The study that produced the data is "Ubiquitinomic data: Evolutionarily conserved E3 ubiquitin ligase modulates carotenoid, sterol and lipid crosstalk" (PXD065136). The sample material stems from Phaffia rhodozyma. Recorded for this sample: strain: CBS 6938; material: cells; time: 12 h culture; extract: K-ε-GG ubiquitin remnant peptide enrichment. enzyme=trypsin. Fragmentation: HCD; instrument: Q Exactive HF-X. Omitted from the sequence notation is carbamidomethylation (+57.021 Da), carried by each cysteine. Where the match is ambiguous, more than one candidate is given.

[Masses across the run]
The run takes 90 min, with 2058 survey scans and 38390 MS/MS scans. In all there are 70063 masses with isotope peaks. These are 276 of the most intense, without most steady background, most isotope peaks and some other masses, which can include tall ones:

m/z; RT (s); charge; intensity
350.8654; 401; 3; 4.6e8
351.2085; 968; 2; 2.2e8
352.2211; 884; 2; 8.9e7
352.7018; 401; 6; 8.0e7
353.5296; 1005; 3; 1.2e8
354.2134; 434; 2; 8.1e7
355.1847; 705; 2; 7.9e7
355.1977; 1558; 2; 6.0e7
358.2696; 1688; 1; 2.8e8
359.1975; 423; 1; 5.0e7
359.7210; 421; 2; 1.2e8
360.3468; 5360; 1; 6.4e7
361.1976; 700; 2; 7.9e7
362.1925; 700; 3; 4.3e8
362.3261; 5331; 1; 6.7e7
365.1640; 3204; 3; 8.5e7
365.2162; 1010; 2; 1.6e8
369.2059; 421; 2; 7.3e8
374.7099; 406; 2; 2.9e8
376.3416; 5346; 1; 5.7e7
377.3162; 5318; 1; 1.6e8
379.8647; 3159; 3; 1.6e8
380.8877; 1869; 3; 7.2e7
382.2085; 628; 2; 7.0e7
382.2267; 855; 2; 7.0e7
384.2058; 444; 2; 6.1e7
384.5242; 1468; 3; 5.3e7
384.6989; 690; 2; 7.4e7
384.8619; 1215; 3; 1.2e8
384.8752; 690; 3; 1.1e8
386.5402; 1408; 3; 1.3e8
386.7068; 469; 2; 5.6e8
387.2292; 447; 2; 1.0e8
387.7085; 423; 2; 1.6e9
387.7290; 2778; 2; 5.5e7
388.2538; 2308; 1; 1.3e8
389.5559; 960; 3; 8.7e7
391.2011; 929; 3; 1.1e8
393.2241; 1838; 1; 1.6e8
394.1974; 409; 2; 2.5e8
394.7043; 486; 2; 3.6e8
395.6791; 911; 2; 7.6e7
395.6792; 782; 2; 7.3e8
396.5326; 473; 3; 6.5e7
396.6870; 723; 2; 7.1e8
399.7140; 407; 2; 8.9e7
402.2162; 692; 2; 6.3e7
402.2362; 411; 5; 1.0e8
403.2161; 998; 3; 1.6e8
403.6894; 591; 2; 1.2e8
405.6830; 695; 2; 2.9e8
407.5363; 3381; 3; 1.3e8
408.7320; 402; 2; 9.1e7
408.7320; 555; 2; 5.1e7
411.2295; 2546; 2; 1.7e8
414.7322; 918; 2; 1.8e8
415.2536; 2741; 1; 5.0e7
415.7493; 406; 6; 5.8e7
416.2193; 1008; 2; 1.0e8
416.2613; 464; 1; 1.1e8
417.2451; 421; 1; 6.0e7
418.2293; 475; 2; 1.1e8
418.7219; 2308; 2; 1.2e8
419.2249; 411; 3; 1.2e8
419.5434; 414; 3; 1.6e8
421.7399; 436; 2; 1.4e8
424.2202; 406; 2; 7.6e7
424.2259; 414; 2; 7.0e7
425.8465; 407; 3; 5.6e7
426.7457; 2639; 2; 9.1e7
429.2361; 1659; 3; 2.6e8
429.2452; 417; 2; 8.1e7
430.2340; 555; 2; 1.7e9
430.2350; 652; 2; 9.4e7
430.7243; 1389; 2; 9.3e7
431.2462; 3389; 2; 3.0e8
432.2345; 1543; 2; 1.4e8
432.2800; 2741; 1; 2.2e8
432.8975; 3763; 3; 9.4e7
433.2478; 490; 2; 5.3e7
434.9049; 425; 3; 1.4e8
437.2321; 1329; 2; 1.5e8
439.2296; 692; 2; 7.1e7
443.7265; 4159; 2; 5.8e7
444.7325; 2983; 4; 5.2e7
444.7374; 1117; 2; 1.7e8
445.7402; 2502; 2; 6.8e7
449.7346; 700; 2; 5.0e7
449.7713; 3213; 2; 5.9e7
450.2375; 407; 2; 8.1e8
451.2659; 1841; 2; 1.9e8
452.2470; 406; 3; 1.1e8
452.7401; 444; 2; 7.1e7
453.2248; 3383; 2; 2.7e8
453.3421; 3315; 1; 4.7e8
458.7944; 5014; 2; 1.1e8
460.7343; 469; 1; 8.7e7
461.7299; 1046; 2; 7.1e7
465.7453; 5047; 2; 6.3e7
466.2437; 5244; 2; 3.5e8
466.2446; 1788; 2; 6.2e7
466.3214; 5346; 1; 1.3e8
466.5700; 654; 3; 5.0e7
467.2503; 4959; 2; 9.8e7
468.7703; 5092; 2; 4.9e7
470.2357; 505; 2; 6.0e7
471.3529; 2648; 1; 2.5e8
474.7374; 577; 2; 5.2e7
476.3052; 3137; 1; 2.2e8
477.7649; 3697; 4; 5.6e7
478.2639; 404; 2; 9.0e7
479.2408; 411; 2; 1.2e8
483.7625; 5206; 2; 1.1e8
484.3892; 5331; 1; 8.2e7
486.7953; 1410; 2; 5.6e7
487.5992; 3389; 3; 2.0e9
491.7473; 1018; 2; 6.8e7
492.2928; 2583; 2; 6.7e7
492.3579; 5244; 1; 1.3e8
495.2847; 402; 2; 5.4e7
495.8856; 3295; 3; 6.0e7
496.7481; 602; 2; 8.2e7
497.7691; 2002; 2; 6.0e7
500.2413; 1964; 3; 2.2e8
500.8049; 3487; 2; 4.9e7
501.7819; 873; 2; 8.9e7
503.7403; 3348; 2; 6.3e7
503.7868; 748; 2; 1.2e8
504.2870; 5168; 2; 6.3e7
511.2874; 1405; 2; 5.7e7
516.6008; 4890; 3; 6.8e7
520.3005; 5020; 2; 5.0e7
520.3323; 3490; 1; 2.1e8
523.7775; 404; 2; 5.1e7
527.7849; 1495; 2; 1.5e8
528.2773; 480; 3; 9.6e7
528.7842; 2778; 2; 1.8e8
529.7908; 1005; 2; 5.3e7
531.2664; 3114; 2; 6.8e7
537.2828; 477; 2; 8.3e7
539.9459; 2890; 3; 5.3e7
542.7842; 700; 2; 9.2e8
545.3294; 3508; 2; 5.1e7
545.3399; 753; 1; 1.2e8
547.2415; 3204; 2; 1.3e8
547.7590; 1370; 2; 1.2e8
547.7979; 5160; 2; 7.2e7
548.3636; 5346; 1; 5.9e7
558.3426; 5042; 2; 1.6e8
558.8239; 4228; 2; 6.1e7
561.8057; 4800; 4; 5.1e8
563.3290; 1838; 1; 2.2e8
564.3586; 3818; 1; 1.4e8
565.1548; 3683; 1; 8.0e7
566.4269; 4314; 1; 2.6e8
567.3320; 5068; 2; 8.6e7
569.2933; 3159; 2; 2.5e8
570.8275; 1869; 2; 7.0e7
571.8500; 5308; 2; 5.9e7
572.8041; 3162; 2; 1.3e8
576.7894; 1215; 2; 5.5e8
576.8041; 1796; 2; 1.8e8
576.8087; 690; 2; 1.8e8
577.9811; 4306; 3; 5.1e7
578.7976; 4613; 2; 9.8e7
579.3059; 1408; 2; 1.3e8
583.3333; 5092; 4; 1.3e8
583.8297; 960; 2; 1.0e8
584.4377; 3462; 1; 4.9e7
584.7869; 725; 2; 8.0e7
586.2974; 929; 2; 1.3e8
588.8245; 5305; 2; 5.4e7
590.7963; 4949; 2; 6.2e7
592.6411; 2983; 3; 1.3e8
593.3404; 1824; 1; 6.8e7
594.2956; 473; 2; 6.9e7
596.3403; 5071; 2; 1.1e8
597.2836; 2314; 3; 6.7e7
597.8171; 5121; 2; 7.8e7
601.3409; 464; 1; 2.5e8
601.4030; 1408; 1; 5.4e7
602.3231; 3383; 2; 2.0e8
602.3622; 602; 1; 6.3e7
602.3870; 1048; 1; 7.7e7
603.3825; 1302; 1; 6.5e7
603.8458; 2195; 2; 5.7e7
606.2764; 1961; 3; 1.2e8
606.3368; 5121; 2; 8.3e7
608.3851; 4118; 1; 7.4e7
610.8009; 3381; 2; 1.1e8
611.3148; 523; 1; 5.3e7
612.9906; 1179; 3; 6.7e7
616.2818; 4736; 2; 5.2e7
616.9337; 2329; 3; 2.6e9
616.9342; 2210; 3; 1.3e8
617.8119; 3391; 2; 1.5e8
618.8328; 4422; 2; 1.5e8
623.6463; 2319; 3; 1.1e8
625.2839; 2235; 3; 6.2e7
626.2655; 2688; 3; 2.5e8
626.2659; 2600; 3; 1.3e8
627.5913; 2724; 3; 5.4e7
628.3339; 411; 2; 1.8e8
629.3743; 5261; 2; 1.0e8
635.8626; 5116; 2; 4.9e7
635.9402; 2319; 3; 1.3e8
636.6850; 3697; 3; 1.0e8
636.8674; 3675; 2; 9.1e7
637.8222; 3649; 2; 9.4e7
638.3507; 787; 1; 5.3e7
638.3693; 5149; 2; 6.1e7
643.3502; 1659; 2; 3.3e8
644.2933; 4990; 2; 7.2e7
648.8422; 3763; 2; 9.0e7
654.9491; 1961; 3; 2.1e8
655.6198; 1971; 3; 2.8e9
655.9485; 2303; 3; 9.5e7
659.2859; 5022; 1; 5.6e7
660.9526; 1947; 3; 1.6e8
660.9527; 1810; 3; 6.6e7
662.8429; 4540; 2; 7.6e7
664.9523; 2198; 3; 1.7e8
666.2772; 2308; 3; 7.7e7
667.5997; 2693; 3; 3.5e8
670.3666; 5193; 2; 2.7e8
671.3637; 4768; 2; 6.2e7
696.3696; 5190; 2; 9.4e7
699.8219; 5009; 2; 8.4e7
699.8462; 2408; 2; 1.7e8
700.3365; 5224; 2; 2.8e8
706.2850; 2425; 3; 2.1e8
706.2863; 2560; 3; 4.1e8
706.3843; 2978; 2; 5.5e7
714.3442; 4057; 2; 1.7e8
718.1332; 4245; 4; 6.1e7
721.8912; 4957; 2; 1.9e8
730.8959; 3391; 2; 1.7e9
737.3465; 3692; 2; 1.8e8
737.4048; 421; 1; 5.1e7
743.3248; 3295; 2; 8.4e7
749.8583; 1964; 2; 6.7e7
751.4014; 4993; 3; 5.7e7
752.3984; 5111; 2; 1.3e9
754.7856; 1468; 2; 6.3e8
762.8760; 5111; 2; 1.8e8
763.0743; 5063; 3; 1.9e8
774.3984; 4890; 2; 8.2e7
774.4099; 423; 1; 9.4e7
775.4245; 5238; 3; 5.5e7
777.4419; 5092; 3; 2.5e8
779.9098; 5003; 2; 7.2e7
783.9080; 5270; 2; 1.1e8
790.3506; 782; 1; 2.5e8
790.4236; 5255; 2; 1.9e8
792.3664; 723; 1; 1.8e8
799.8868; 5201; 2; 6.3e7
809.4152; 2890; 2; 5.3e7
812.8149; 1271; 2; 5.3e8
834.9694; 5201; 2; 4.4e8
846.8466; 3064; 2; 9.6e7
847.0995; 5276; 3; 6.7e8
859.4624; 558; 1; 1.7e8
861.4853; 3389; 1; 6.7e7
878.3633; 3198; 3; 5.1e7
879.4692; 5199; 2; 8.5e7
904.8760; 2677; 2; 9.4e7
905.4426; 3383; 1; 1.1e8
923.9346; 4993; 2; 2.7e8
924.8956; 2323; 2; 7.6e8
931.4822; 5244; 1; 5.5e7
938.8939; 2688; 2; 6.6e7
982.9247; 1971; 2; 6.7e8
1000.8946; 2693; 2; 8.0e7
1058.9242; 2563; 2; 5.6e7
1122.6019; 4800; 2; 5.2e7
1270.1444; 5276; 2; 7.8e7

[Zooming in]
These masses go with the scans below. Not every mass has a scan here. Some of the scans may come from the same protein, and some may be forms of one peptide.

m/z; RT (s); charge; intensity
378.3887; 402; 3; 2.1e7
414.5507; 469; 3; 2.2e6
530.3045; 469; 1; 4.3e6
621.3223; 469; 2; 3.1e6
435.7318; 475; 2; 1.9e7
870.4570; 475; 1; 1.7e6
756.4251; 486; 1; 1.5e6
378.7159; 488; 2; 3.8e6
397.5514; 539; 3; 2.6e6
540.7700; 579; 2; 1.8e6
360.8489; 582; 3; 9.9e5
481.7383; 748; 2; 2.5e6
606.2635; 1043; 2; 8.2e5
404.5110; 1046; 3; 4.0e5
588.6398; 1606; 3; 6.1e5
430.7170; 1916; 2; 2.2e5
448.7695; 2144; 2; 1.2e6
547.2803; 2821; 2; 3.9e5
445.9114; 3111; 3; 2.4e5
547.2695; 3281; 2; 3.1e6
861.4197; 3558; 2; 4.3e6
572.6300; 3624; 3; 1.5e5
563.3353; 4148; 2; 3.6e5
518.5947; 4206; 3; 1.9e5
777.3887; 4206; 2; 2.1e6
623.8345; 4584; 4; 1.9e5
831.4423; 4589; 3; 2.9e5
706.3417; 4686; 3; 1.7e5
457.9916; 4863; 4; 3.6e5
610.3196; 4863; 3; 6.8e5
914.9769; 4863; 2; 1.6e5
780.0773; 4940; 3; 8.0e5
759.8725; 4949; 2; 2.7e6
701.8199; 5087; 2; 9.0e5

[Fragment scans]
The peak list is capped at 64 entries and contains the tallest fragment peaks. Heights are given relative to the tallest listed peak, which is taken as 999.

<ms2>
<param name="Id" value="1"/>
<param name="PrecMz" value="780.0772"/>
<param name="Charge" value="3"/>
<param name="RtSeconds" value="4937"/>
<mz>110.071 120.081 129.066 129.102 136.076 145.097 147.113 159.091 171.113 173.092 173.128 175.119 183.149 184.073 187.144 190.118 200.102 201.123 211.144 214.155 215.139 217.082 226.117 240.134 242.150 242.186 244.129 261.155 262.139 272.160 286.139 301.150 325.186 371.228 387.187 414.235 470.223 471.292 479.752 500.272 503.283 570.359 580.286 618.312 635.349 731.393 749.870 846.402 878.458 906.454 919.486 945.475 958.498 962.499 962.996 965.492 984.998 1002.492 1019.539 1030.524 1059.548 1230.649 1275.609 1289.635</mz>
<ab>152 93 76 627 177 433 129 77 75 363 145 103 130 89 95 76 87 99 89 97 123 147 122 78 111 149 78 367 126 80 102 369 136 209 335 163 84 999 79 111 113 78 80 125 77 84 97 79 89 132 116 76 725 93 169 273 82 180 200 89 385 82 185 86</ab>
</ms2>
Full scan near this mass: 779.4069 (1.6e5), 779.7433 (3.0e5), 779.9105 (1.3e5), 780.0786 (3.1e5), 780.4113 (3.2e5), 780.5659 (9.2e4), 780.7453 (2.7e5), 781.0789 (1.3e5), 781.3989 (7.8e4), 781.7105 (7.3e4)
Interpretation: TAQLLEALHASTADETNVPINK selected as M+2 (confidence 0.90)
Fragment ions: 110.071 is H immonium, 129.102 is y1-H2O, 145.097 is a2, 147.113 is y1, 173.092 is b2, 244.129 is y2-NH3, 261.155 is y2, 301.150 is b3, 325.186 is internal-PIN, 414.235 is b4, 471.292 is y4, 570.359 is y5

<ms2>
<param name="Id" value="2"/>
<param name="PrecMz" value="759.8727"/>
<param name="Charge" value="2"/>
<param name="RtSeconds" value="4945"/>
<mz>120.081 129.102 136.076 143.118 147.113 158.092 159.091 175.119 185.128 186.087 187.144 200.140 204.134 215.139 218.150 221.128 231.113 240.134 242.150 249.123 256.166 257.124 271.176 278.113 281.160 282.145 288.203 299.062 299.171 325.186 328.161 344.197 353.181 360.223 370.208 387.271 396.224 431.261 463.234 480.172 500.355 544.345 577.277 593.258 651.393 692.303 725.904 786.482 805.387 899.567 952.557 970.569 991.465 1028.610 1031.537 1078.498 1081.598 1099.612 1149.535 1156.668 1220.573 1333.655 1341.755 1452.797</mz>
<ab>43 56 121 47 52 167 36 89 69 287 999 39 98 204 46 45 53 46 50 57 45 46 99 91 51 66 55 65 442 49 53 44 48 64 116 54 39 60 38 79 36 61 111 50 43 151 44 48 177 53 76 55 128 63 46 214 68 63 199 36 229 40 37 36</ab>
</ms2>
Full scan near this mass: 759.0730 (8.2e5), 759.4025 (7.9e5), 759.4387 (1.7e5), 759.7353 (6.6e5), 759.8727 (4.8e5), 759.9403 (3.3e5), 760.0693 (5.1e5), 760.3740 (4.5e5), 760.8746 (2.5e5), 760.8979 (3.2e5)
Interpretation: NALAASWLDNNMAK (confidence 0.99)
Fragment ions: 129.102 is y1-H2O, 147.113 is y1, 158.092 is a2, 159.091 is W immonium, 185.128 is internal-AL, 186.087 is b2, 200.140 is y2-H2O, 218.150 is y2, 256.166 is internal-ALA, 271.176 is a3, 281.160 is b3-H2O, 282.145 is b3-NH3, 299.171 is b3, 353.181 is b4-NH3, 370.208 is b4, 463.234 is y4, 577.277 is y5, 692.303 is y6, 805.387 is y7, 991.465 is y8, 1078.498 is y9, 1149.535 is y10, 1220.573 is y11, 1333.655 is y12

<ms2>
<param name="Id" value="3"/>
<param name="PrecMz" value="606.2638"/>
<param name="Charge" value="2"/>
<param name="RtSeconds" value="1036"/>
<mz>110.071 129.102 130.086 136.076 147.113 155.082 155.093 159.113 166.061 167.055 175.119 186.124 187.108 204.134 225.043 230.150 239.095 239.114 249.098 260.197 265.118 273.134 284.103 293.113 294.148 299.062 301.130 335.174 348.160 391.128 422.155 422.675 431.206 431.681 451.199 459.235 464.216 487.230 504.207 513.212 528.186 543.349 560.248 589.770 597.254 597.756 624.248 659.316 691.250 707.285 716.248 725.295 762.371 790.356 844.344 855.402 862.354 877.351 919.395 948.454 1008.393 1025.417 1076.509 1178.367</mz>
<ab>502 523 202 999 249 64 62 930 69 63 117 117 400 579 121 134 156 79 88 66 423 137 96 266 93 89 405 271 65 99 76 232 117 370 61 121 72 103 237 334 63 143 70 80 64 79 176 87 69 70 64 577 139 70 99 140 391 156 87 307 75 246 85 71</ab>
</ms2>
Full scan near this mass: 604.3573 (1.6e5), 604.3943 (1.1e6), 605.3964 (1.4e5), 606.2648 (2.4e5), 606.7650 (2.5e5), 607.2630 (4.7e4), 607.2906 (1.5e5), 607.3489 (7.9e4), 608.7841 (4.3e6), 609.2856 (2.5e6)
Interpretation: SVYHTCEMGK (confidence 0.99)
Fragment ions: 110.071 is H immonium, 129.102 is y1-H2O, 130.086 is y1-NH3, 136.076 is Y immonium, 147.113 is y1, 159.113 is a2, 186.124 is y2-H2O, 187.108 is b2, 204.134 is y2, 239.114 is internal-HT, 273.134 is internal-YH-CO, 301.130 is internal-YH, 335.174 is y3, 391.128 is internal-TCE, 422.675 is y7-H2O++, 431.681 is y7++, 459.235 is a4, 464.216 is y4, 487.230 is b4, 504.207 is y8-H2O++, 513.212 is y8++, 528.186 is internal-HTCE, 597.254 is precursor-H2O++, 597.756 is precursor-H2O++ 13C, 624.248 is y5, 707.285 is y6-H2O, 725.295 is y6, 844.344 is y7-H2O, 862.354 is y7, 877.351 is b7, 1008.393 is b8, 1025.417 is y8

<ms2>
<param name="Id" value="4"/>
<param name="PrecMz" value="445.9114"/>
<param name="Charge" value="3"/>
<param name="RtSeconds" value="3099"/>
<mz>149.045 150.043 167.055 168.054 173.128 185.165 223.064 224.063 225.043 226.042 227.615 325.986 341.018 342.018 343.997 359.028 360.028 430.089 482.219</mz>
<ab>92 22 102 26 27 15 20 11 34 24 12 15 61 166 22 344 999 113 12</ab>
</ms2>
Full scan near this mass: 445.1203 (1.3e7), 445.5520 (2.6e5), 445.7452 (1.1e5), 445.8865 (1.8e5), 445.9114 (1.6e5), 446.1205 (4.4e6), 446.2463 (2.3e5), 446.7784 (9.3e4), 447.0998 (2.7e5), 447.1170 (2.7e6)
Interpretation: unidentified

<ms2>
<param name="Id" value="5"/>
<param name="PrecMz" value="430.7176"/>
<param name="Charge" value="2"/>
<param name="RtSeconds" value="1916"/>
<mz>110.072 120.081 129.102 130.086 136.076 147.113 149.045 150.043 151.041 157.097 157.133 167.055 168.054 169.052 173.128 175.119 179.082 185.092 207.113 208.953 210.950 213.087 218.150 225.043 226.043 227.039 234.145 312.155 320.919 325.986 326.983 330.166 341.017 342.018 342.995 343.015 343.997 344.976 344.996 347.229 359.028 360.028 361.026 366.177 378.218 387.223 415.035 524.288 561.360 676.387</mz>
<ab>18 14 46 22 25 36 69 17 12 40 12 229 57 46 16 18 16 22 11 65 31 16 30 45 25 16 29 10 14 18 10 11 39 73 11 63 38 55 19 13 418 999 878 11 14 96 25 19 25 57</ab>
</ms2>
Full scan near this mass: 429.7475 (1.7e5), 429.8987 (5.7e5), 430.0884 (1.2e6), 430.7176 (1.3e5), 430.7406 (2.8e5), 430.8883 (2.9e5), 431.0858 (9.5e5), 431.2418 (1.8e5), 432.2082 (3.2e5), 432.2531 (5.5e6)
Interpretation: no peptide assigned

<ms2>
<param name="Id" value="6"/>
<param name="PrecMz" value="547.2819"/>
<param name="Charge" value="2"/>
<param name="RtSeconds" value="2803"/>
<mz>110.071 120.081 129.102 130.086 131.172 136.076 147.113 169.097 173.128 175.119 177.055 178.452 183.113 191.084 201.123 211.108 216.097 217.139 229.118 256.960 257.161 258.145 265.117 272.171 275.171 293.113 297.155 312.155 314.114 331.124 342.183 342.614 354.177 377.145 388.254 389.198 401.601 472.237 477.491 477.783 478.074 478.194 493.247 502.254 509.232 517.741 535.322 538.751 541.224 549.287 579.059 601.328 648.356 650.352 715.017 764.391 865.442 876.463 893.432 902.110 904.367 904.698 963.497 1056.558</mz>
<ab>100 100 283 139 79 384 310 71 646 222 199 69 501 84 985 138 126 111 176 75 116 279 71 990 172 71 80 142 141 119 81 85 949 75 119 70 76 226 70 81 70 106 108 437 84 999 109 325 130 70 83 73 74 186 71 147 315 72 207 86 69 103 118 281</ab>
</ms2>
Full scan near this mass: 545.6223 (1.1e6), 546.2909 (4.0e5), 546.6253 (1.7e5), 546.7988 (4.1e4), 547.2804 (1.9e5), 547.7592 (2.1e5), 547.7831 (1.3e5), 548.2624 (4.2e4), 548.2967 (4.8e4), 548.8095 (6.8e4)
Interpretation: EVTNDFLQK (confidence 0.99)
Fragment ions: 120.081 is F immonium, 129.102 is y1-H2O, 130.086 is y1-NH3, 147.113 is y1, 201.123 is a2, 211.108 is b2-H2O, 229.118 is b2, 257.161 is y2-H2O, 258.145 is y2-NH3, 275.171 is y2, 312.155 is b3-H2O, 331.124 is internal-TND, 377.145 is internal-NDF, 388.254 is y3, 478.194 is internal-TNDF, 535.322 is y4, 541.224 is b5-H2O, 650.352 is y5, 764.391 is y6, 865.442 is y7

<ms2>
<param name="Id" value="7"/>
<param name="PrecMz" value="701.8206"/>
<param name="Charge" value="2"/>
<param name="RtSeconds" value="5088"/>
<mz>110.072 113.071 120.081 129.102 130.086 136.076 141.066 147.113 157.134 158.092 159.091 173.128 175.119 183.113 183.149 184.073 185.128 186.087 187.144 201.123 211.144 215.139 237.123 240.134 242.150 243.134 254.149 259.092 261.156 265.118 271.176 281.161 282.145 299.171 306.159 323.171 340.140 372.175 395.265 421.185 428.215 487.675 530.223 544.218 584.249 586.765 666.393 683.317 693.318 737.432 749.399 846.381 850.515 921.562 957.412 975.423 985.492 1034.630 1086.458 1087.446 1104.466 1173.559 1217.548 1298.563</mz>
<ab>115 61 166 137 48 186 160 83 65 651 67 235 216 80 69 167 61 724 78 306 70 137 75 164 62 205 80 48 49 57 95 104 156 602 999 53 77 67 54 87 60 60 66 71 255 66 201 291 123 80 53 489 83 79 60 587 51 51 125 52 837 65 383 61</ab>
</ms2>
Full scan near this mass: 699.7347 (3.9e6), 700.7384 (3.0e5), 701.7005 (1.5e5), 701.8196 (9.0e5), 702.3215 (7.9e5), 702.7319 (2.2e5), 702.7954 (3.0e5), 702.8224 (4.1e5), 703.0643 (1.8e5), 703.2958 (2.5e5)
Interpretation: NALEEYVYDMR (confidence 0.99)
Fragment ions: 136.076 is Y immonium, 157.134 is internal-AL-CO, 158.092 is a2, 175.119 is y1, 185.128 is internal-AL, 186.087 is b2, 215.139 is internal-LE-CO, 243.134 is internal-LE, 259.092 is internal-EE, 271.176 is a3, 281.161 is b3-H2O, 282.145 is b3-NH3, 299.171 is b3, 306.159 is y2, 372.175 is internal-LEE, 421.185 is y3, 428.215 is b4, 544.218 is y8-NH3++, 584.249 is y4, 683.317 is y5, 846.381 is y6, 957.412 is y7-H2O, 975.423 is y7, 1086.458 is y8-H2O, 1087.446 is y8-NH3, 1104.466 is y8, 1217.548 is y9

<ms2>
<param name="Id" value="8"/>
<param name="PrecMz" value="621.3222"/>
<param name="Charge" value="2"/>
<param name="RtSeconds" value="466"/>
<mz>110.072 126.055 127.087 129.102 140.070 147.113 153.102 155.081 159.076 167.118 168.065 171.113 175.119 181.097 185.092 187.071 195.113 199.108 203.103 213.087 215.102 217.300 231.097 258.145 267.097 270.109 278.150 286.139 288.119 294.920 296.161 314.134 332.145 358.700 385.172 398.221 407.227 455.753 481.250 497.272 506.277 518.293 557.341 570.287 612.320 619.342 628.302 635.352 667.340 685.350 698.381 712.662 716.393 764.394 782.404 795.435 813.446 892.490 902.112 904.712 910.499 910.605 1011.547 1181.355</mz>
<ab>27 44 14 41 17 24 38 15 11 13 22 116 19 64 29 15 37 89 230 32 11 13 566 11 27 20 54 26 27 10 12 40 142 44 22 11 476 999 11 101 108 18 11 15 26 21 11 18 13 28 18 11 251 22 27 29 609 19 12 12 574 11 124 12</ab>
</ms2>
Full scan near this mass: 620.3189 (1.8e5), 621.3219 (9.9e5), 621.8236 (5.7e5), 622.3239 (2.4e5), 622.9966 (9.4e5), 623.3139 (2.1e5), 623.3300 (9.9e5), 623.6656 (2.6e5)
Interpretation: TETPPPTK[GG]EK (confidence 0.99)
Fragment ions: 129.102 is y1-H2O, 147.113 is y1, 167.118 is internal-PP-CO, 171.113 is internal-TP-CO, 181.097 is internal-TP-H2O, 195.113 is internal-PP, 199.108 is internal-TP, 203.103 is a2, 213.087 is b2-H2O, 231.097 is b2, 258.145 is y2-H2O, 278.150 is internal-TPP-H2O, 296.161 is internal-TPP, 314.134 is b3-H2O, 332.145 is b3, 358.700 is y5++, 398.221 is y6-H2O++, 407.227 is y6++, 455.753 is y7++, 497.272 is y8-H2O++, 506.277 is y8++, 518.293 is y3, 570.287 is internal-PTK[GG]E, 612.320 is precursor-H2O++, 619.342 is y4, 635.352 is internal-PPPTK[GG], 667.340 is internal-PPTK[GG]E, 698.381 is y5-H2O, 716.393 is y5, 764.394 is internal-PPPTK[GG]E, 795.435 is y6-H2O, 813.446 is y6, 892.490 is y7-H2O, 910.499 is y7, 1011.547 is y8

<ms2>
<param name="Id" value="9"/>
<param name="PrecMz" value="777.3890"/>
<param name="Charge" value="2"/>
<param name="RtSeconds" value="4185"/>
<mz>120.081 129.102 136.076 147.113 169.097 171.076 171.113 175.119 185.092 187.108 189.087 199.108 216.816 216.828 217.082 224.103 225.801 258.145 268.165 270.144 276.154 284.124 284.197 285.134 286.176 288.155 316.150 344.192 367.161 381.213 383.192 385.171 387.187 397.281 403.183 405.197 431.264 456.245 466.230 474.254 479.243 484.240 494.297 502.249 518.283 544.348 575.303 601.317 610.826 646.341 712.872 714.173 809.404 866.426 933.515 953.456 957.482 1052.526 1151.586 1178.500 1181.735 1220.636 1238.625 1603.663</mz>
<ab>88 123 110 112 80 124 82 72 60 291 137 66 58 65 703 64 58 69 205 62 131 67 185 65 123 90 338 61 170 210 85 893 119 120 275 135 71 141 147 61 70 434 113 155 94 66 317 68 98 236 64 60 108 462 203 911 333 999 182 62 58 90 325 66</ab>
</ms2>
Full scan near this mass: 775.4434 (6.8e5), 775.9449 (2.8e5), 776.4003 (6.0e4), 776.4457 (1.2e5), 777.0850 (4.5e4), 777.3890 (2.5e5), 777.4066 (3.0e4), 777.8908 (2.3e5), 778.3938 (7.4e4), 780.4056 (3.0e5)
Interpretation: TDVSVVSGYAGLEEK (confidence 0.99)
Fragment ions: 129.102 is y1-H2O, 136.076 is Y immonium, 147.113 is y1, 169.097 is internal-VS-H2O, 171.113 is internal-GL, 187.108 is internal-VS, 189.087 is a2, 217.082 is b2, 258.145 is y2-H2O, 268.165 is internal-VSV-H2O, 276.154 is y2, 286.176 is internal-VSV, 288.155 is a3, 316.150 is b3, 385.171 is b4-H2O, 387.187 is y3-H2O, 403.183 is b4, 405.197 is y3, 474.254 is a5, 484.240 is b5-H2O, 502.249 is b5, 518.283 is y4, 575.303 is y5, 601.317 is b6, 646.341 is y6, 809.404 is y7, 866.426 is y8, 953.456 is y9, 1052.526 is y10, 1151.586 is y11, 1238.625 is y12

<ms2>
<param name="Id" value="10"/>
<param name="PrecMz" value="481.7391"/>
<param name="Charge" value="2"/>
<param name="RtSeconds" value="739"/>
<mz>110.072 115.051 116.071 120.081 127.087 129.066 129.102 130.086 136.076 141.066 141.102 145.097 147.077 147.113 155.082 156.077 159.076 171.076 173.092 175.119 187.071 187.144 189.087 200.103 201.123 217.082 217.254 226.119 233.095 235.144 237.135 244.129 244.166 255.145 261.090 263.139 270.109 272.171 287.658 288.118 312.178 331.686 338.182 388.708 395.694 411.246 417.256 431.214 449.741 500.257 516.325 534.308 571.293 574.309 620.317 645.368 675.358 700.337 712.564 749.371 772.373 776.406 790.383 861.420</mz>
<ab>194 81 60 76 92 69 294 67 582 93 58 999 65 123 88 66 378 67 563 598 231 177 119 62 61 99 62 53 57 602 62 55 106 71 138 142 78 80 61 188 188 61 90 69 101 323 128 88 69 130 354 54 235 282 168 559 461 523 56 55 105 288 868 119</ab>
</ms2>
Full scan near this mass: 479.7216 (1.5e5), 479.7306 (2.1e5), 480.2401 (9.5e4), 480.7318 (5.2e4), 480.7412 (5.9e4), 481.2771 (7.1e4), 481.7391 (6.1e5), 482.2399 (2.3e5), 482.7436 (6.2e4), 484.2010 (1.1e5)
Interpretation: TADTYVHR (confidence 0.99)
Fragment ions: 110.072 is H immonium, 136.076 is Y immonium, 145.097 is a2, 155.082 is b2-H2O, 159.076 is internal-AD-CO, 173.092 is b2, 175.119 is y1, 187.071 is internal-AD, 189.087 is internal-DT-CO, 217.082 is internal-DT, 235.144 is internal-YV-CO, 237.135 is internal-VH, 263.139 is internal-YV, 270.109 is b3-H2O, 287.658 is y4++, 288.118 is b3, 312.178 is y2, 338.182 is y5++, 395.694 is y6++, 411.246 is y3, 431.214 is y7++, 574.309 is y4, 675.358 is y5, 772.373 is y6-H2O, 790.383 is y6, 861.420 is y7

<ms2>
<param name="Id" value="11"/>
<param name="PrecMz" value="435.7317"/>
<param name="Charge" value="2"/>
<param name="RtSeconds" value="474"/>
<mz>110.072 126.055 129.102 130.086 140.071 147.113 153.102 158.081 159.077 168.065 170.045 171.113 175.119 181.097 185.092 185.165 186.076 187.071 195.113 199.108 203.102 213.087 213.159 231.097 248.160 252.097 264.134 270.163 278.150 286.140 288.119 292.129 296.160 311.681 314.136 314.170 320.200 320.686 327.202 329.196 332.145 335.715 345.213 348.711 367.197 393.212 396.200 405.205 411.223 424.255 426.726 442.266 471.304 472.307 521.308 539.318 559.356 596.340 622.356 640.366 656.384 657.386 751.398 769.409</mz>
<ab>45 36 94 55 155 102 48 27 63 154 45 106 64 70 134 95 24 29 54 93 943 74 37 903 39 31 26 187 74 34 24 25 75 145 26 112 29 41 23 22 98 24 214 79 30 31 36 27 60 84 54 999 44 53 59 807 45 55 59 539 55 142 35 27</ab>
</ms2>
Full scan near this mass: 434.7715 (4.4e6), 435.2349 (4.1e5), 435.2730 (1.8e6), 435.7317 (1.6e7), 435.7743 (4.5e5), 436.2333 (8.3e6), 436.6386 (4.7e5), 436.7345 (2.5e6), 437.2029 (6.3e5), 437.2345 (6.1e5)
Compared with scan 8, the neutral mass is about 371.18 Da lighter. The peaks in common include that scan's b2, b3 and y1. Shifted by that mass, divided by the ion's charge: scan 8's y4 to 248.160 (y2 here), y5 to 345.213 (y3 here), y6 to 442.266 (y4 here), y7 to 539.318 (y5 here), y7++ to 270.163 (y5++ here).
Interpretation: TETPPPTK (confidence 0.99)
Fragment ions: 129.102 is y1-H2O, 130.086 is y1-NH3, 147.113 is y1, 171.113 is internal-TP-CO, 181.097 is internal-TP-H2O, 195.113 is internal-PP, 199.108 is internal-TP, 203.102 is a2, 213.087 is b2-H2O, 231.097 is b2, 248.160 is y2, 270.163 is y5++, 278.150 is internal-TPP-H2O, 296.160 is internal-TPP, 311.681 is y6-H2O++, 314.136 is b3-H2O, 320.686 is y6++, 327.202 is y3-H2O, 332.145 is b3, 345.213 is y3, 393.212 is internal-TPPP, 424.255 is y4-H2O, 426.726 is precursor-H2O++, 442.266 is y4, 521.308 is y5-H2O, 539.318 is y5, 622.356 is y6-H2O, 640.366 is y6, 751.398 is y7-H2O, 769.409 is y7

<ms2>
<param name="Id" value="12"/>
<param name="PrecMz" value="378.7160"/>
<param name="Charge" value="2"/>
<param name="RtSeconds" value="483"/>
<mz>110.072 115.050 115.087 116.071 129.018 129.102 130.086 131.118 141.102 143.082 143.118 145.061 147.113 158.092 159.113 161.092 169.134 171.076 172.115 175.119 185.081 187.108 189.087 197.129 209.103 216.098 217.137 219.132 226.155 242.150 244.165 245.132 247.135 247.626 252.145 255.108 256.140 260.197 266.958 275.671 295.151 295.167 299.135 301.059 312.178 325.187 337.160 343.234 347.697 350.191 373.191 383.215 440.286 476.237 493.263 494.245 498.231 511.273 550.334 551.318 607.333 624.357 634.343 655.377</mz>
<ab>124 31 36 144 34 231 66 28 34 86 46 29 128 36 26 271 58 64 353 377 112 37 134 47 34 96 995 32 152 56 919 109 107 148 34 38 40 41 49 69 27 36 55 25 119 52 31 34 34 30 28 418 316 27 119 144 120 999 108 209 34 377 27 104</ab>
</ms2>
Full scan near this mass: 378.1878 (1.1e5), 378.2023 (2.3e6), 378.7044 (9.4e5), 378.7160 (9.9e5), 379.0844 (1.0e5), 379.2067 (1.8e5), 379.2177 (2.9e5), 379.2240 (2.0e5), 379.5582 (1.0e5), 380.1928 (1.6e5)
Interpretation: TSQPVPK (confidence 0.99)
Fragment ions: 129.102 is y1-H2O, 130.086 is y1-NH3, 147.113 is y1, 161.092 is a2, 171.076 is b2-H2O, 189.087 is b2, 226.155 is y2-H2O, 244.165 is y2, 299.135 is b3-H2O, 325.187 is internal-QPV, 343.234 is y3, 440.286 is y4, 551.318 is y5-NH3, 655.377 is y6

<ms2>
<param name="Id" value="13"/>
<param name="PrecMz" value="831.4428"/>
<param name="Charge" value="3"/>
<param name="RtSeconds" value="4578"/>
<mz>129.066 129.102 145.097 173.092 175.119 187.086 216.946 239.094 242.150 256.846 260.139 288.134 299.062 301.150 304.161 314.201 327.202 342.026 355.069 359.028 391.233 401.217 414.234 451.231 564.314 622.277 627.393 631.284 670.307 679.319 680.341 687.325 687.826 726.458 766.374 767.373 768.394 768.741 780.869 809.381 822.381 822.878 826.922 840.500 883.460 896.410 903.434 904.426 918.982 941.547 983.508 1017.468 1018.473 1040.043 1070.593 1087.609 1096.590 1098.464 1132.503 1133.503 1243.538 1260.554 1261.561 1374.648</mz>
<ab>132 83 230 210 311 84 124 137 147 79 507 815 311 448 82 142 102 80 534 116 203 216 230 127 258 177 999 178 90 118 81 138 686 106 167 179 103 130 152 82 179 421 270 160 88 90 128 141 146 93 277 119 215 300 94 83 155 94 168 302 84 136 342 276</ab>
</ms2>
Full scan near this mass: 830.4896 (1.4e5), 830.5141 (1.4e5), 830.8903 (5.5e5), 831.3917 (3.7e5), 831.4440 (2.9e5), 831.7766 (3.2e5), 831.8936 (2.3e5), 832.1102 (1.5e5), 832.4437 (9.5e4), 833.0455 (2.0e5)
Interpretation: TAQLLEALHASTADETNVPINKR (confidence 0.99)
Fragment ions: 145.097 is a2, 173.092 is b2, 175.119 is y1, 301.150 is b3, 314.201 is y5++, 414.234 is b4, 627.393 is y5, 726.458 is y6, 767.373 is b15-H2O++, 840.500 is y7, 883.460 is y16++, 918.982 is y17++, 941.547 is y8, 983.508 is y18++, 1040.043 is y19++, 1070.593 is y9, 1096.590 is y20++
Probable co-eluting peptide: TWLQDNHSDLFER, charge 2, m/z 830.89; its peaks: 288.134 is b2, 304.161 is y2, 401.217 is b3, 451.231 is y3, 564.314 is y4, 766.374 is y6, 903.434 is y7, 1017.468 is y8, 1132.503 is y9, 1260.554 is y10

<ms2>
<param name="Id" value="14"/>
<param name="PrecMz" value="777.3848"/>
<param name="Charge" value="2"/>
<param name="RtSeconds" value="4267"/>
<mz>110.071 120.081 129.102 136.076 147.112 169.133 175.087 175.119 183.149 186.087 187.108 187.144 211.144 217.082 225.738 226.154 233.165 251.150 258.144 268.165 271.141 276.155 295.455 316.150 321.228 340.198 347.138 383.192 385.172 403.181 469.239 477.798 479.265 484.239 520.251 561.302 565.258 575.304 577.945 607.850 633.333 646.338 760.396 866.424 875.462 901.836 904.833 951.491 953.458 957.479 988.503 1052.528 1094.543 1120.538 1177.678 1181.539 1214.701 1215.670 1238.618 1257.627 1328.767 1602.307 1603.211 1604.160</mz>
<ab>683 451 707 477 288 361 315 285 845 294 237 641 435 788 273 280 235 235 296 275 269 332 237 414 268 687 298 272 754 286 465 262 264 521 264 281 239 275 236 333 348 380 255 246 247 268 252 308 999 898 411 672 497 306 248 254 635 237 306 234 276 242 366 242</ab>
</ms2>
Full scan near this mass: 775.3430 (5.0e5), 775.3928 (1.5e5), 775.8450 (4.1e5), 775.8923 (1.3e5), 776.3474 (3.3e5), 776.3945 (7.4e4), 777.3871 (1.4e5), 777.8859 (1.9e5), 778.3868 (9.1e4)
The same precursor as scan 9. Recurring here: that scan's y1, y2, y5, y6, y8, y9, y10 and y12.
Interpretation: TDVSVVSGYAGLEEK (confidence 0.99)
Fragment ions: 129.102 is y1-H2O, 136.076 is Y immonium, 147.112 is y1, 217.082 is b2, 258.144 is y2-H2O, 276.155 is y2, 316.150 is b3, 385.172 is b4-H2O, 403.181 is b4, 484.239 is b5-H2O, 575.304 is y5, 646.338 is y6, 866.424 is y8, 953.458 is y9, 1052.528 is y10, 1238.618 is y12

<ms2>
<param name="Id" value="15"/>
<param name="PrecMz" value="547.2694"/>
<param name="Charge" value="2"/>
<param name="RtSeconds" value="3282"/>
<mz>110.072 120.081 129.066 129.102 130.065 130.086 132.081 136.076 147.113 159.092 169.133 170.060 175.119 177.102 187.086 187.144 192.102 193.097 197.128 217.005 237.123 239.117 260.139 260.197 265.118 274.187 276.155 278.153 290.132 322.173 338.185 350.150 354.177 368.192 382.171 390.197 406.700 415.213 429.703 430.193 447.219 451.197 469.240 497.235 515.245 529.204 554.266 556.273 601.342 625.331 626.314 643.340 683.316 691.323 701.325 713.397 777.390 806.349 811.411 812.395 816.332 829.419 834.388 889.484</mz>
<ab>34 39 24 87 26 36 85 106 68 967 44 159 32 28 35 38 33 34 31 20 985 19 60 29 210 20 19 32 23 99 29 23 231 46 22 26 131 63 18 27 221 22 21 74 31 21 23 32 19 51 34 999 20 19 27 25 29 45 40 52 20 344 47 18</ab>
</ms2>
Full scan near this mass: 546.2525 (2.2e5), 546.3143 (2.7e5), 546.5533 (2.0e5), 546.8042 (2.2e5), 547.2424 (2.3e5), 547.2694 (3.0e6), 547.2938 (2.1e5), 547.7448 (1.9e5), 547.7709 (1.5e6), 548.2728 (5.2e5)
Interpretation: TYWPVGNEK (confidence 0.99)
Fragment ions: 129.102 is y1-H2O, 130.086 is y1-NH3, 136.076 is Y immonium, 147.113 is y1, 159.092 is W immonium, 169.133 is internal-PV-CO, 197.128 is internal-PV, 237.123 is a2, 265.118 is b2, 276.155 is y2, 322.173 is y6++, 350.150 is internal-YW, 368.192 is internal-PVGN, 390.197 is y3, 406.700 is y7-NH3++, 415.213 is y7++, 430.193 is y4-NH3, 447.219 is y4, 451.197 is b3, 497.235 is internal-PVGNE, 625.331 is y6-H2O, 626.314 is y6-NH3, 643.340 is y6, 811.411 is y7-H2O, 812.395 is y7-NH3, 829.419 is y7
Probable co-eluting peptide: TWDHFEMK, charge 2, m/z 547.24; its peaks: 278.153 is y2, 554.266 is y4, 691.323 is y5, 806.349 is y6, 816.332 is b6

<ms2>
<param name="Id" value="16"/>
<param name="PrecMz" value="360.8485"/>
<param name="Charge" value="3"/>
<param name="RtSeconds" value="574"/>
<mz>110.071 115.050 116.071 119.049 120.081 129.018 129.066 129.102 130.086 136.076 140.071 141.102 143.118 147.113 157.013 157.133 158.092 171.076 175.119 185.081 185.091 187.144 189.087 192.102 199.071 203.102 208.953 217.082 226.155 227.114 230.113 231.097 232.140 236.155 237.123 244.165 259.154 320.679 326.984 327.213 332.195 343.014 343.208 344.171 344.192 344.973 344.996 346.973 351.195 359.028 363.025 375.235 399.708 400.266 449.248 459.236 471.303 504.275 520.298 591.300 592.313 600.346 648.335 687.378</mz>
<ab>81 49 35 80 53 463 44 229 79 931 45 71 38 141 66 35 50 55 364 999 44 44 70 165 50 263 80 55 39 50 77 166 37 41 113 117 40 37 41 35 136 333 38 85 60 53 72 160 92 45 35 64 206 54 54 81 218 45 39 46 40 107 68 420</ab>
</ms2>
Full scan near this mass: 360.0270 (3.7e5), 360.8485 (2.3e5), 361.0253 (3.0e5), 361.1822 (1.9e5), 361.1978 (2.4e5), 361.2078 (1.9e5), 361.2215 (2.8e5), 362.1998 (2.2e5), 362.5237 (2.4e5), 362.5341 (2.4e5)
Interpretation: YTESEARPK (confidence 0.99)
Fragment ions: 129.102 is y1-H2O, 130.086 is y1-NH3, 136.076 is Y immonium, 147.113 is y1, 226.155 is y2-H2O, 236.155 is y4++, 237.123 is a2, 244.165 is y2, 344.192 is y6++, 399.708 is y7-H2O++, 400.266 is y3, 459.236 is y8++, 471.303 is y4, 600.346 is y5, 687.378 is y6

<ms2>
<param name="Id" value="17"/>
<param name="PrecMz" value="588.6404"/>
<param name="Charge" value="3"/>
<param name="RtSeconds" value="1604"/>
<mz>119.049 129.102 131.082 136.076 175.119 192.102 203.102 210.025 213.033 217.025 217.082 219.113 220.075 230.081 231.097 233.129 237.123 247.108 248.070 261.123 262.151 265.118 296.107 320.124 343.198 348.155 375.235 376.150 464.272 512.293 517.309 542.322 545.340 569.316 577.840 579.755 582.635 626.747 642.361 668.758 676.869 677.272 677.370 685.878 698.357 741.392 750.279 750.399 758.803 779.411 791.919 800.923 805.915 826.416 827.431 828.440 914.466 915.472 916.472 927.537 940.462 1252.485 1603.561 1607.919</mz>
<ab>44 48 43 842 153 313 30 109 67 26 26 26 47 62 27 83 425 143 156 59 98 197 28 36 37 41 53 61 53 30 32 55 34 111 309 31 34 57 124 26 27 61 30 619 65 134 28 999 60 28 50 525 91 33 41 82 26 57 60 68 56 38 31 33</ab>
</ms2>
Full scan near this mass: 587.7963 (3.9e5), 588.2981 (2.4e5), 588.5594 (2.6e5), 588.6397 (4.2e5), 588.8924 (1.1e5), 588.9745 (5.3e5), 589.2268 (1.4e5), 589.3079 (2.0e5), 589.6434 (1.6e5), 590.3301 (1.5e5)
Relative to scan 16, the neutral mass is about 683.38 Da heavier. Shifted by that mass, divided by the ion's charge: that scan's y2 to 927.537 (y8 here), y4++ to 577.840 (y10++ here), y6++ to 685.878 (y12++ here), y8++ to 800.923 (y14++ here).
Interpretation: YTESEARPK[GG]AASALR (confidence 0.98)
Fragment ions: 136.076 is Y immonium, 175.119 is y1, 203.102 is internal-TE-CO, 217.082 is internal-ES, 231.097 is internal-TE, 237.123 is a2, 247.108 is b2-H2O, 265.118 is b2, 343.198 is internal-ASAL, 376.150 is b3-H2O, 464.272 is y8++, 517.309 is y5, 542.322 is y9++, 577.840 is y10++, 582.635 is precursor-H2O+++, 642.361 is y11++, 676.869 is y12-H2O++, 677.370 is y12-NH3++, 685.878 is y12++, 741.392 is y13-H2O++, 750.399 is y13++, 791.919 is y14-H2O++, 800.923 is y14++, 927.537 is y8

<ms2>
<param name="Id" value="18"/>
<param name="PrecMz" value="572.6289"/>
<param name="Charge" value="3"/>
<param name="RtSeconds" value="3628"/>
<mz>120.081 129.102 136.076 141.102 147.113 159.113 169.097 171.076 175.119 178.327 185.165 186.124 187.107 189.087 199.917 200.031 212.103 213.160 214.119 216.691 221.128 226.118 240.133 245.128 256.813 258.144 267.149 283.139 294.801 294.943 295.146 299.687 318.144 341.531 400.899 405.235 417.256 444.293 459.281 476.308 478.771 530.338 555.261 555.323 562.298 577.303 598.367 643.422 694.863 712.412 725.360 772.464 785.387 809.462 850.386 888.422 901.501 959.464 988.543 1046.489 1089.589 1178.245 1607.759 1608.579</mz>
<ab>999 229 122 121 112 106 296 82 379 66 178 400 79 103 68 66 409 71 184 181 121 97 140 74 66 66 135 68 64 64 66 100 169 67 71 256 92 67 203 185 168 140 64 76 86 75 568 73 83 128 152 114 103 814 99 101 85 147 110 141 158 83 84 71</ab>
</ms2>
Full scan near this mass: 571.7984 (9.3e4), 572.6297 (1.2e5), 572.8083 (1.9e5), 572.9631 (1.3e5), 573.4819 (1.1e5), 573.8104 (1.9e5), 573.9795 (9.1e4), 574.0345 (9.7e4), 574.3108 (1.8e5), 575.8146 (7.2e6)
Interpretation: NVNPAMTSEEILK[GG]R (confidence 0.99)
Fragment ions: 175.119 is y1, 186.124 is a2, 214.119 is b2, 417.256 is y2, 530.338 is y3, 643.422 is y4, 694.863 is y11++, 772.464 is y5, 901.501 is y6, 988.543 is y7, 1089.589 is y8

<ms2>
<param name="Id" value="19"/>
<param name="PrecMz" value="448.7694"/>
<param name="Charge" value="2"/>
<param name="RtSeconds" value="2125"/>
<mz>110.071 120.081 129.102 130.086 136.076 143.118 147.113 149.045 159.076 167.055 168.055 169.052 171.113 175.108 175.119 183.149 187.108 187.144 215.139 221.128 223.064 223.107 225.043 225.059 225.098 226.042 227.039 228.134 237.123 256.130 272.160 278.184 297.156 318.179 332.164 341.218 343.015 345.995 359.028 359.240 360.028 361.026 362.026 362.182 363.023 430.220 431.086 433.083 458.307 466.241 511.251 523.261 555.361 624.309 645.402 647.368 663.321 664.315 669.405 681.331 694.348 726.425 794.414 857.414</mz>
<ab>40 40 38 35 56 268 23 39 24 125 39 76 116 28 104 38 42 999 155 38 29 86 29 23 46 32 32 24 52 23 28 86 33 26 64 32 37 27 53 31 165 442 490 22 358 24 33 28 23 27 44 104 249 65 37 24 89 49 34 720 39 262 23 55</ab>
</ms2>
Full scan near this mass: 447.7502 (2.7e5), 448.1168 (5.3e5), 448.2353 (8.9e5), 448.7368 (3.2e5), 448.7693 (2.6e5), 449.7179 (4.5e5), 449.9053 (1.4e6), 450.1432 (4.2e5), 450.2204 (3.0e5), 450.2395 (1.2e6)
Interpretation: AVGNPVALR (confidence 0.99)
Fragment ions: 143.118 is a2, 171.113 is b2, 175.119 is y1, 228.134 is b3, 278.184 is y5++, 359.240 is y3, 458.307 is y4, 555.361 is y5, 669.405 is y6, 726.425 is y7
Probable co-eluting peptide: TLGTGSFGR, charge 2, m/z 448.24; its peaks: 215.139 is b2, 272.160 is b3, 466.241 is y4, 523.261 is y5, 624.309 is y6, 681.331 is y7, 794.414 is y8

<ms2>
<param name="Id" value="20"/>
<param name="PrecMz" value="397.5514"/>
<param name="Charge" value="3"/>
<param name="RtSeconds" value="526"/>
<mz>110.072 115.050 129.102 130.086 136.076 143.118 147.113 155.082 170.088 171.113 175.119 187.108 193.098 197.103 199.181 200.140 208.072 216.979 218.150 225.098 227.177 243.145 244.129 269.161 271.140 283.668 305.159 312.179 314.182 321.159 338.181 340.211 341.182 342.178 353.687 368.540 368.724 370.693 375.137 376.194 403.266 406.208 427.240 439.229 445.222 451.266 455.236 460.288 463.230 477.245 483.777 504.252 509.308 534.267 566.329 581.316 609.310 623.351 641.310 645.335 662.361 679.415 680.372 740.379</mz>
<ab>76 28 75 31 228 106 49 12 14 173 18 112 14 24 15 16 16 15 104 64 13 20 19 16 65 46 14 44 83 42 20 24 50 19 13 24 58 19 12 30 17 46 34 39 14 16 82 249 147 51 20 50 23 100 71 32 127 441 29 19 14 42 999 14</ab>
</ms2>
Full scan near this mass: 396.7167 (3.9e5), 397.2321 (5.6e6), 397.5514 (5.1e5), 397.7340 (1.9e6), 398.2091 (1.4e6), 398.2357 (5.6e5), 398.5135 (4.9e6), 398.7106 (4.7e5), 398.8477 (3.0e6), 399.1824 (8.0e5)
Interpretation: SHLLVHQSNR (confidence 0.90)
Fragment ions: 110.072 is H immonium, 175.119 is y1, 197.103 is a2, 225.098 is b2, 321.159 is y5++, 338.181 is b3, 368.540 is y9+++, 370.693 is y6++, 376.194 is y3, 427.240 is y7++, 451.266 is b4, 483.777 is y8++, 504.252 is y4, 641.310 is y5, 740.379 is y6

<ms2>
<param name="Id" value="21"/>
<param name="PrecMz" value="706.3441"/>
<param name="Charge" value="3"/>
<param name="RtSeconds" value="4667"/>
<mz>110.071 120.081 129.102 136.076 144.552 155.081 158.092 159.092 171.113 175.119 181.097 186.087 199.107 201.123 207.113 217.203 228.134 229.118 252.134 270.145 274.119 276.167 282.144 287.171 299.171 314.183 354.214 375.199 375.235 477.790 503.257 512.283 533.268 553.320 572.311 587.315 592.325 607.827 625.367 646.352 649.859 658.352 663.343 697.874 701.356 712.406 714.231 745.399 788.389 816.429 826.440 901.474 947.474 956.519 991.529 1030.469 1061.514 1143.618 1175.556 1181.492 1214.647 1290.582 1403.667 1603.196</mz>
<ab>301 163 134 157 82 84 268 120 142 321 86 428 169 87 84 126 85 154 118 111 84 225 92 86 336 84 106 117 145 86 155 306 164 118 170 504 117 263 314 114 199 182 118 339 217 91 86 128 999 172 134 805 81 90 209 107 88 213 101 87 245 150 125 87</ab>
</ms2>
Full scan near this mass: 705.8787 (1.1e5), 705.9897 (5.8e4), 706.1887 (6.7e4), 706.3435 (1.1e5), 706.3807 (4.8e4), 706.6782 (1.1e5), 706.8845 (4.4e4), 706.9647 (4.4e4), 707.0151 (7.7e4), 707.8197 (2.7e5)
Against scan 2, the neutral mass is about 598.28 Da heavier. Recurring here: that scan's b2 and b3. Moved by the same mass: that scan's y1 to 745.399 (y5 here), y2 to 816.429 (y6 here), y4 to 1061.514 (y8 here), y5 to 1175.556 (y9 here), y6 to 1290.582 (y10 here).
Interpretation: NALAASWLDNNMAK[GG]QAER (confidence 0.99)
Fragment ions: 158.092 is a2, 159.092 is W immonium, 175.119 is y1, 186.087 is b2, 252.134 is y4++, 282.144 is b3-NH3, 299.171 is b3, 375.199 is y3, 503.257 is y4, 745.399 is y5, 816.429 is y6, 947.474 is y7, 1061.514 is y8, 1175.556 is y9, 1290.582 is y10, 1403.667 is y11

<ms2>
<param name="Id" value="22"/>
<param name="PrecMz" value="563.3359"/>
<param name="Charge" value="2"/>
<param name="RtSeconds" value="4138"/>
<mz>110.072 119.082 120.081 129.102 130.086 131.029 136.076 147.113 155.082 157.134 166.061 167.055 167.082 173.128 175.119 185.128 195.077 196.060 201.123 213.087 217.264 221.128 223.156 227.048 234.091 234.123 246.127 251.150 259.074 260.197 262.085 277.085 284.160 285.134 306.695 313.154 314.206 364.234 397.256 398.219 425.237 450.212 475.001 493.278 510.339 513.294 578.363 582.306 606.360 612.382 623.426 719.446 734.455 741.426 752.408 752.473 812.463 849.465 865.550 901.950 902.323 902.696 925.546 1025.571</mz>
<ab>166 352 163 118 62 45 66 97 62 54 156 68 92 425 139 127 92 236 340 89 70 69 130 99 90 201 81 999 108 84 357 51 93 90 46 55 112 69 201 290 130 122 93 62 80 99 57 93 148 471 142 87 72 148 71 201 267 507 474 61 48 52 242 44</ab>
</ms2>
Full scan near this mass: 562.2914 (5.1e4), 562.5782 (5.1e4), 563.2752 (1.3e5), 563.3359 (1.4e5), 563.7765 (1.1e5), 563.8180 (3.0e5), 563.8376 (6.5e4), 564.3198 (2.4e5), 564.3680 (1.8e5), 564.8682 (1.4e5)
Interpretation: SILAEPLQVR (confidence 0.99)
Fragment ions: 173.128 is a2, 175.119 is y1, 201.123 is b2, 306.695 is y5++, 314.206 is b3, 398.219 is y7-NH3++, 612.382 is y5, 741.426 is y6, 812.463 is y7, 925.546 is y8
Probable co-eluting peptide: TCLELLHLK, charge 2, m/z 563.82; its peaks: 147.113 is y1, 260.197 is y2, 262.085 is b2, 397.256 is y3, 510.339 is y4, 623.426 is y5, 865.550 is y7

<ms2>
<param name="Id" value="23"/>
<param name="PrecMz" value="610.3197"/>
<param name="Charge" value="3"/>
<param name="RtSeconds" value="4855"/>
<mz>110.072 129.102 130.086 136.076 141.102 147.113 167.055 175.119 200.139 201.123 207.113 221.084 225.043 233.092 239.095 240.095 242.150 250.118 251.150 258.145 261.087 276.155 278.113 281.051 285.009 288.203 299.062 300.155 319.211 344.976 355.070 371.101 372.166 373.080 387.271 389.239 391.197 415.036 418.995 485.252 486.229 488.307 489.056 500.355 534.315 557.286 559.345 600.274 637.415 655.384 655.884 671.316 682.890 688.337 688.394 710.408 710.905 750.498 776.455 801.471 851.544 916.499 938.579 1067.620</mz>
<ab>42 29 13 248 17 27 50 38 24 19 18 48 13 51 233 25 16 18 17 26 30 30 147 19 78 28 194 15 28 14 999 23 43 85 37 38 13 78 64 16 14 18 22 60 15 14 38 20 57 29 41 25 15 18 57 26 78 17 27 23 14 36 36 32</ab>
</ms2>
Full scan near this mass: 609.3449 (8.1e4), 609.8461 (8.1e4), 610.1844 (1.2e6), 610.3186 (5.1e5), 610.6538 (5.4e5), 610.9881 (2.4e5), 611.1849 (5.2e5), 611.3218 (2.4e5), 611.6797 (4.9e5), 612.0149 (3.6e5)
Interpretation: YAHIDAK[GG]DIEAVIEK (confidence 0.99)
Fragment ions: 110.072 is H immonium, 129.102 is y1-H2O, 130.086 is y1-NH3, 136.076 is Y immonium, 147.113 is y1, 207.113 is a2, 258.145 is y2-H2O, 276.155 is y2, 372.166 is b3, 389.239 is y3, 485.252 is b4, 488.307 is y4, 559.345 is y5, 600.274 is b5, 671.316 is b6, 688.394 is y6, 801.471 is y7, 916.499 is y8

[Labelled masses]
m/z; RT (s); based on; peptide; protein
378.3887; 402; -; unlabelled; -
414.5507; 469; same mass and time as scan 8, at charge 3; TETPPPTK[GG]EK; Heat shock protein (A0A0F7SR66)
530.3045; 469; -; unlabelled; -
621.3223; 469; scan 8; TETPPPTK[GG]EK; Heat shock protein (A0A0F7SR66)
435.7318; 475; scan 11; TETPPPTK; Heat shock protein (A0A0F7SR66)
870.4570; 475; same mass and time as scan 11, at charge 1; TETPPPTK; Heat shock protein (A0A0F7SR66)
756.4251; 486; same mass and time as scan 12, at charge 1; TSQPVPK; tRNA cytosine-5-methylases and related enzymes of the NOL1/NOP2/sun superfamily (A0A0F7SHP0)
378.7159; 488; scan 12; TSQPVPK; tRNA cytosine-5-methylases and related enzymes of the NOL1/NOP2/sun superfamily (A0A0F7SHP0)
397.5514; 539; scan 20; SHLLVHQSNR; tRNA cytosine-5-methylases and related enzymes of the NOL1/NOP2/sun superfamily (A0A0F7SHP0)
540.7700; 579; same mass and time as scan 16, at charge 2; YTESEARPK; Heat shock protein (A0A0F7SR66)
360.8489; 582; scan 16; YTESEARPK; Heat shock protein (A0A0F7SR66)
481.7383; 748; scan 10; TADTYVHR; ATP-dependent RNA helicase (A0A0F7SUE1)
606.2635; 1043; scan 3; SVYHTCEMGK; tRNA cytosine-5-methylases and related enzymes of the NOL1/NOP2/sun superfamily (A0A0F7SHP0)
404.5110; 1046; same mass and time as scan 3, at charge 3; SVYHTCEMGK; tRNA cytosine-5-methylases and related enzymes of the NOL1/NOP2/sun superfamily (A0A0F7SHP0)
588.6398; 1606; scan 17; YTESEARPK[GG]AASALR; Heat shock protein (A0A0F7SR66)
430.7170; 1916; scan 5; unlabelled; -
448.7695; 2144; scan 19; AVGNPVALR; Heat shock protein (A0A0F7SR66)
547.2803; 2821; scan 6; EVTNDFLQK; Heat shock protein (A0A0F7SR66)
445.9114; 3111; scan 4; unlabelled; -
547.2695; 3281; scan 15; TYWPVGNEK; tRNA cytosine-5-methylases and related enzymes of the NOL1/NOP2/sun superfamily (A0A0F7SHP0)
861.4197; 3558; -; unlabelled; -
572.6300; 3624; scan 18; NVNPAMTSEEILK[GG]R; Heat shock protein (A0A0F7SR66)
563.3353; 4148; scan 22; SILAEPLQVR; ATP-dependent RNA helicase (A0A0F7SUE1)
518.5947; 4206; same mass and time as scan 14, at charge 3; TDVSVVSGYAGLEEK; Heat shock protein (A0A0F7SR66)
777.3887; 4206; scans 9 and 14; TDVSVVSGYAGLEEK; Heat shock protein (A0A0F7SR66)
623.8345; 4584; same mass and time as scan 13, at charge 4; TAQLLEALHASTADETNVPINKR; tRNA cytosine-5-methylases and related enzymes of the NOL1/NOP2/sun superfamily (A0A0F7SHP0)
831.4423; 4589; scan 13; TAQLLEALHASTADETNVPINKR; tRNA cytosine-5-methylases and related enzymes of the NOL1/NOP2/sun superfamily (A0A0F7SHP0)
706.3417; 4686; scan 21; NALAASWLDNNMAK[GG]QAER; Heat shock protein (A0A0F7SR66)
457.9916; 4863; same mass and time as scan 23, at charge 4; YAHIDAK[GG]DIEAVIEK; Heat shock protein (A0A0F7SR66)
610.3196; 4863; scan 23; YAHIDAK[GG]DIEAVIEK; Heat shock protein (A0A0F7SR66)
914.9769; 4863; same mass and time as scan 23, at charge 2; YAHIDAK[GG]DIEAVIEK; Heat shock protein (A0A0F7SR66)
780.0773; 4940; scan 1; TAQLLEALHASTADETNVPINK selected as M+2; tRNA cytosine-5-methylases and related enzymes of the NOL1/NOP2/sun superfamily (A0A0F7SHP0)
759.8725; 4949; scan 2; NALAASWLDNNMAK; Heat shock protein (A0A0F7SR66)
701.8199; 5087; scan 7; NALEEYVYDMR; Heat shock protein (A0A0F7SR66)

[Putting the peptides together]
- Scans 1, 3, 12, 13, 15 and 20: 6 peptides of tRNA cytosine-5-methylases and related enzymes of the NOL1/NOP2/sun superfamily (A0A0F7SHP0, Phaffia rhodozyma). These scans cover residues 195-217, 230-239, 411-419, 528-534 and 608-617 of its 807 residues.
- Scans 2, 6, 7, 8, 9, 11, 14, 16, 17, 18, 19, 21 and 23: 12 peptides of Heat shock protein (A0A0F7SR66, Phaffia rhodozyma). These scans cover residues 546-560, 587-597, 649-681, 689-721, 724-737 and 762-771 of its 789 residues.
- Scans 10 and 22: 2 peptides of ATP-dependent RNA helicase (A0A0F7SUE1, Phaffia rhodozyma). These scans cover residues 681-688 and 815-824 of its 880 residues.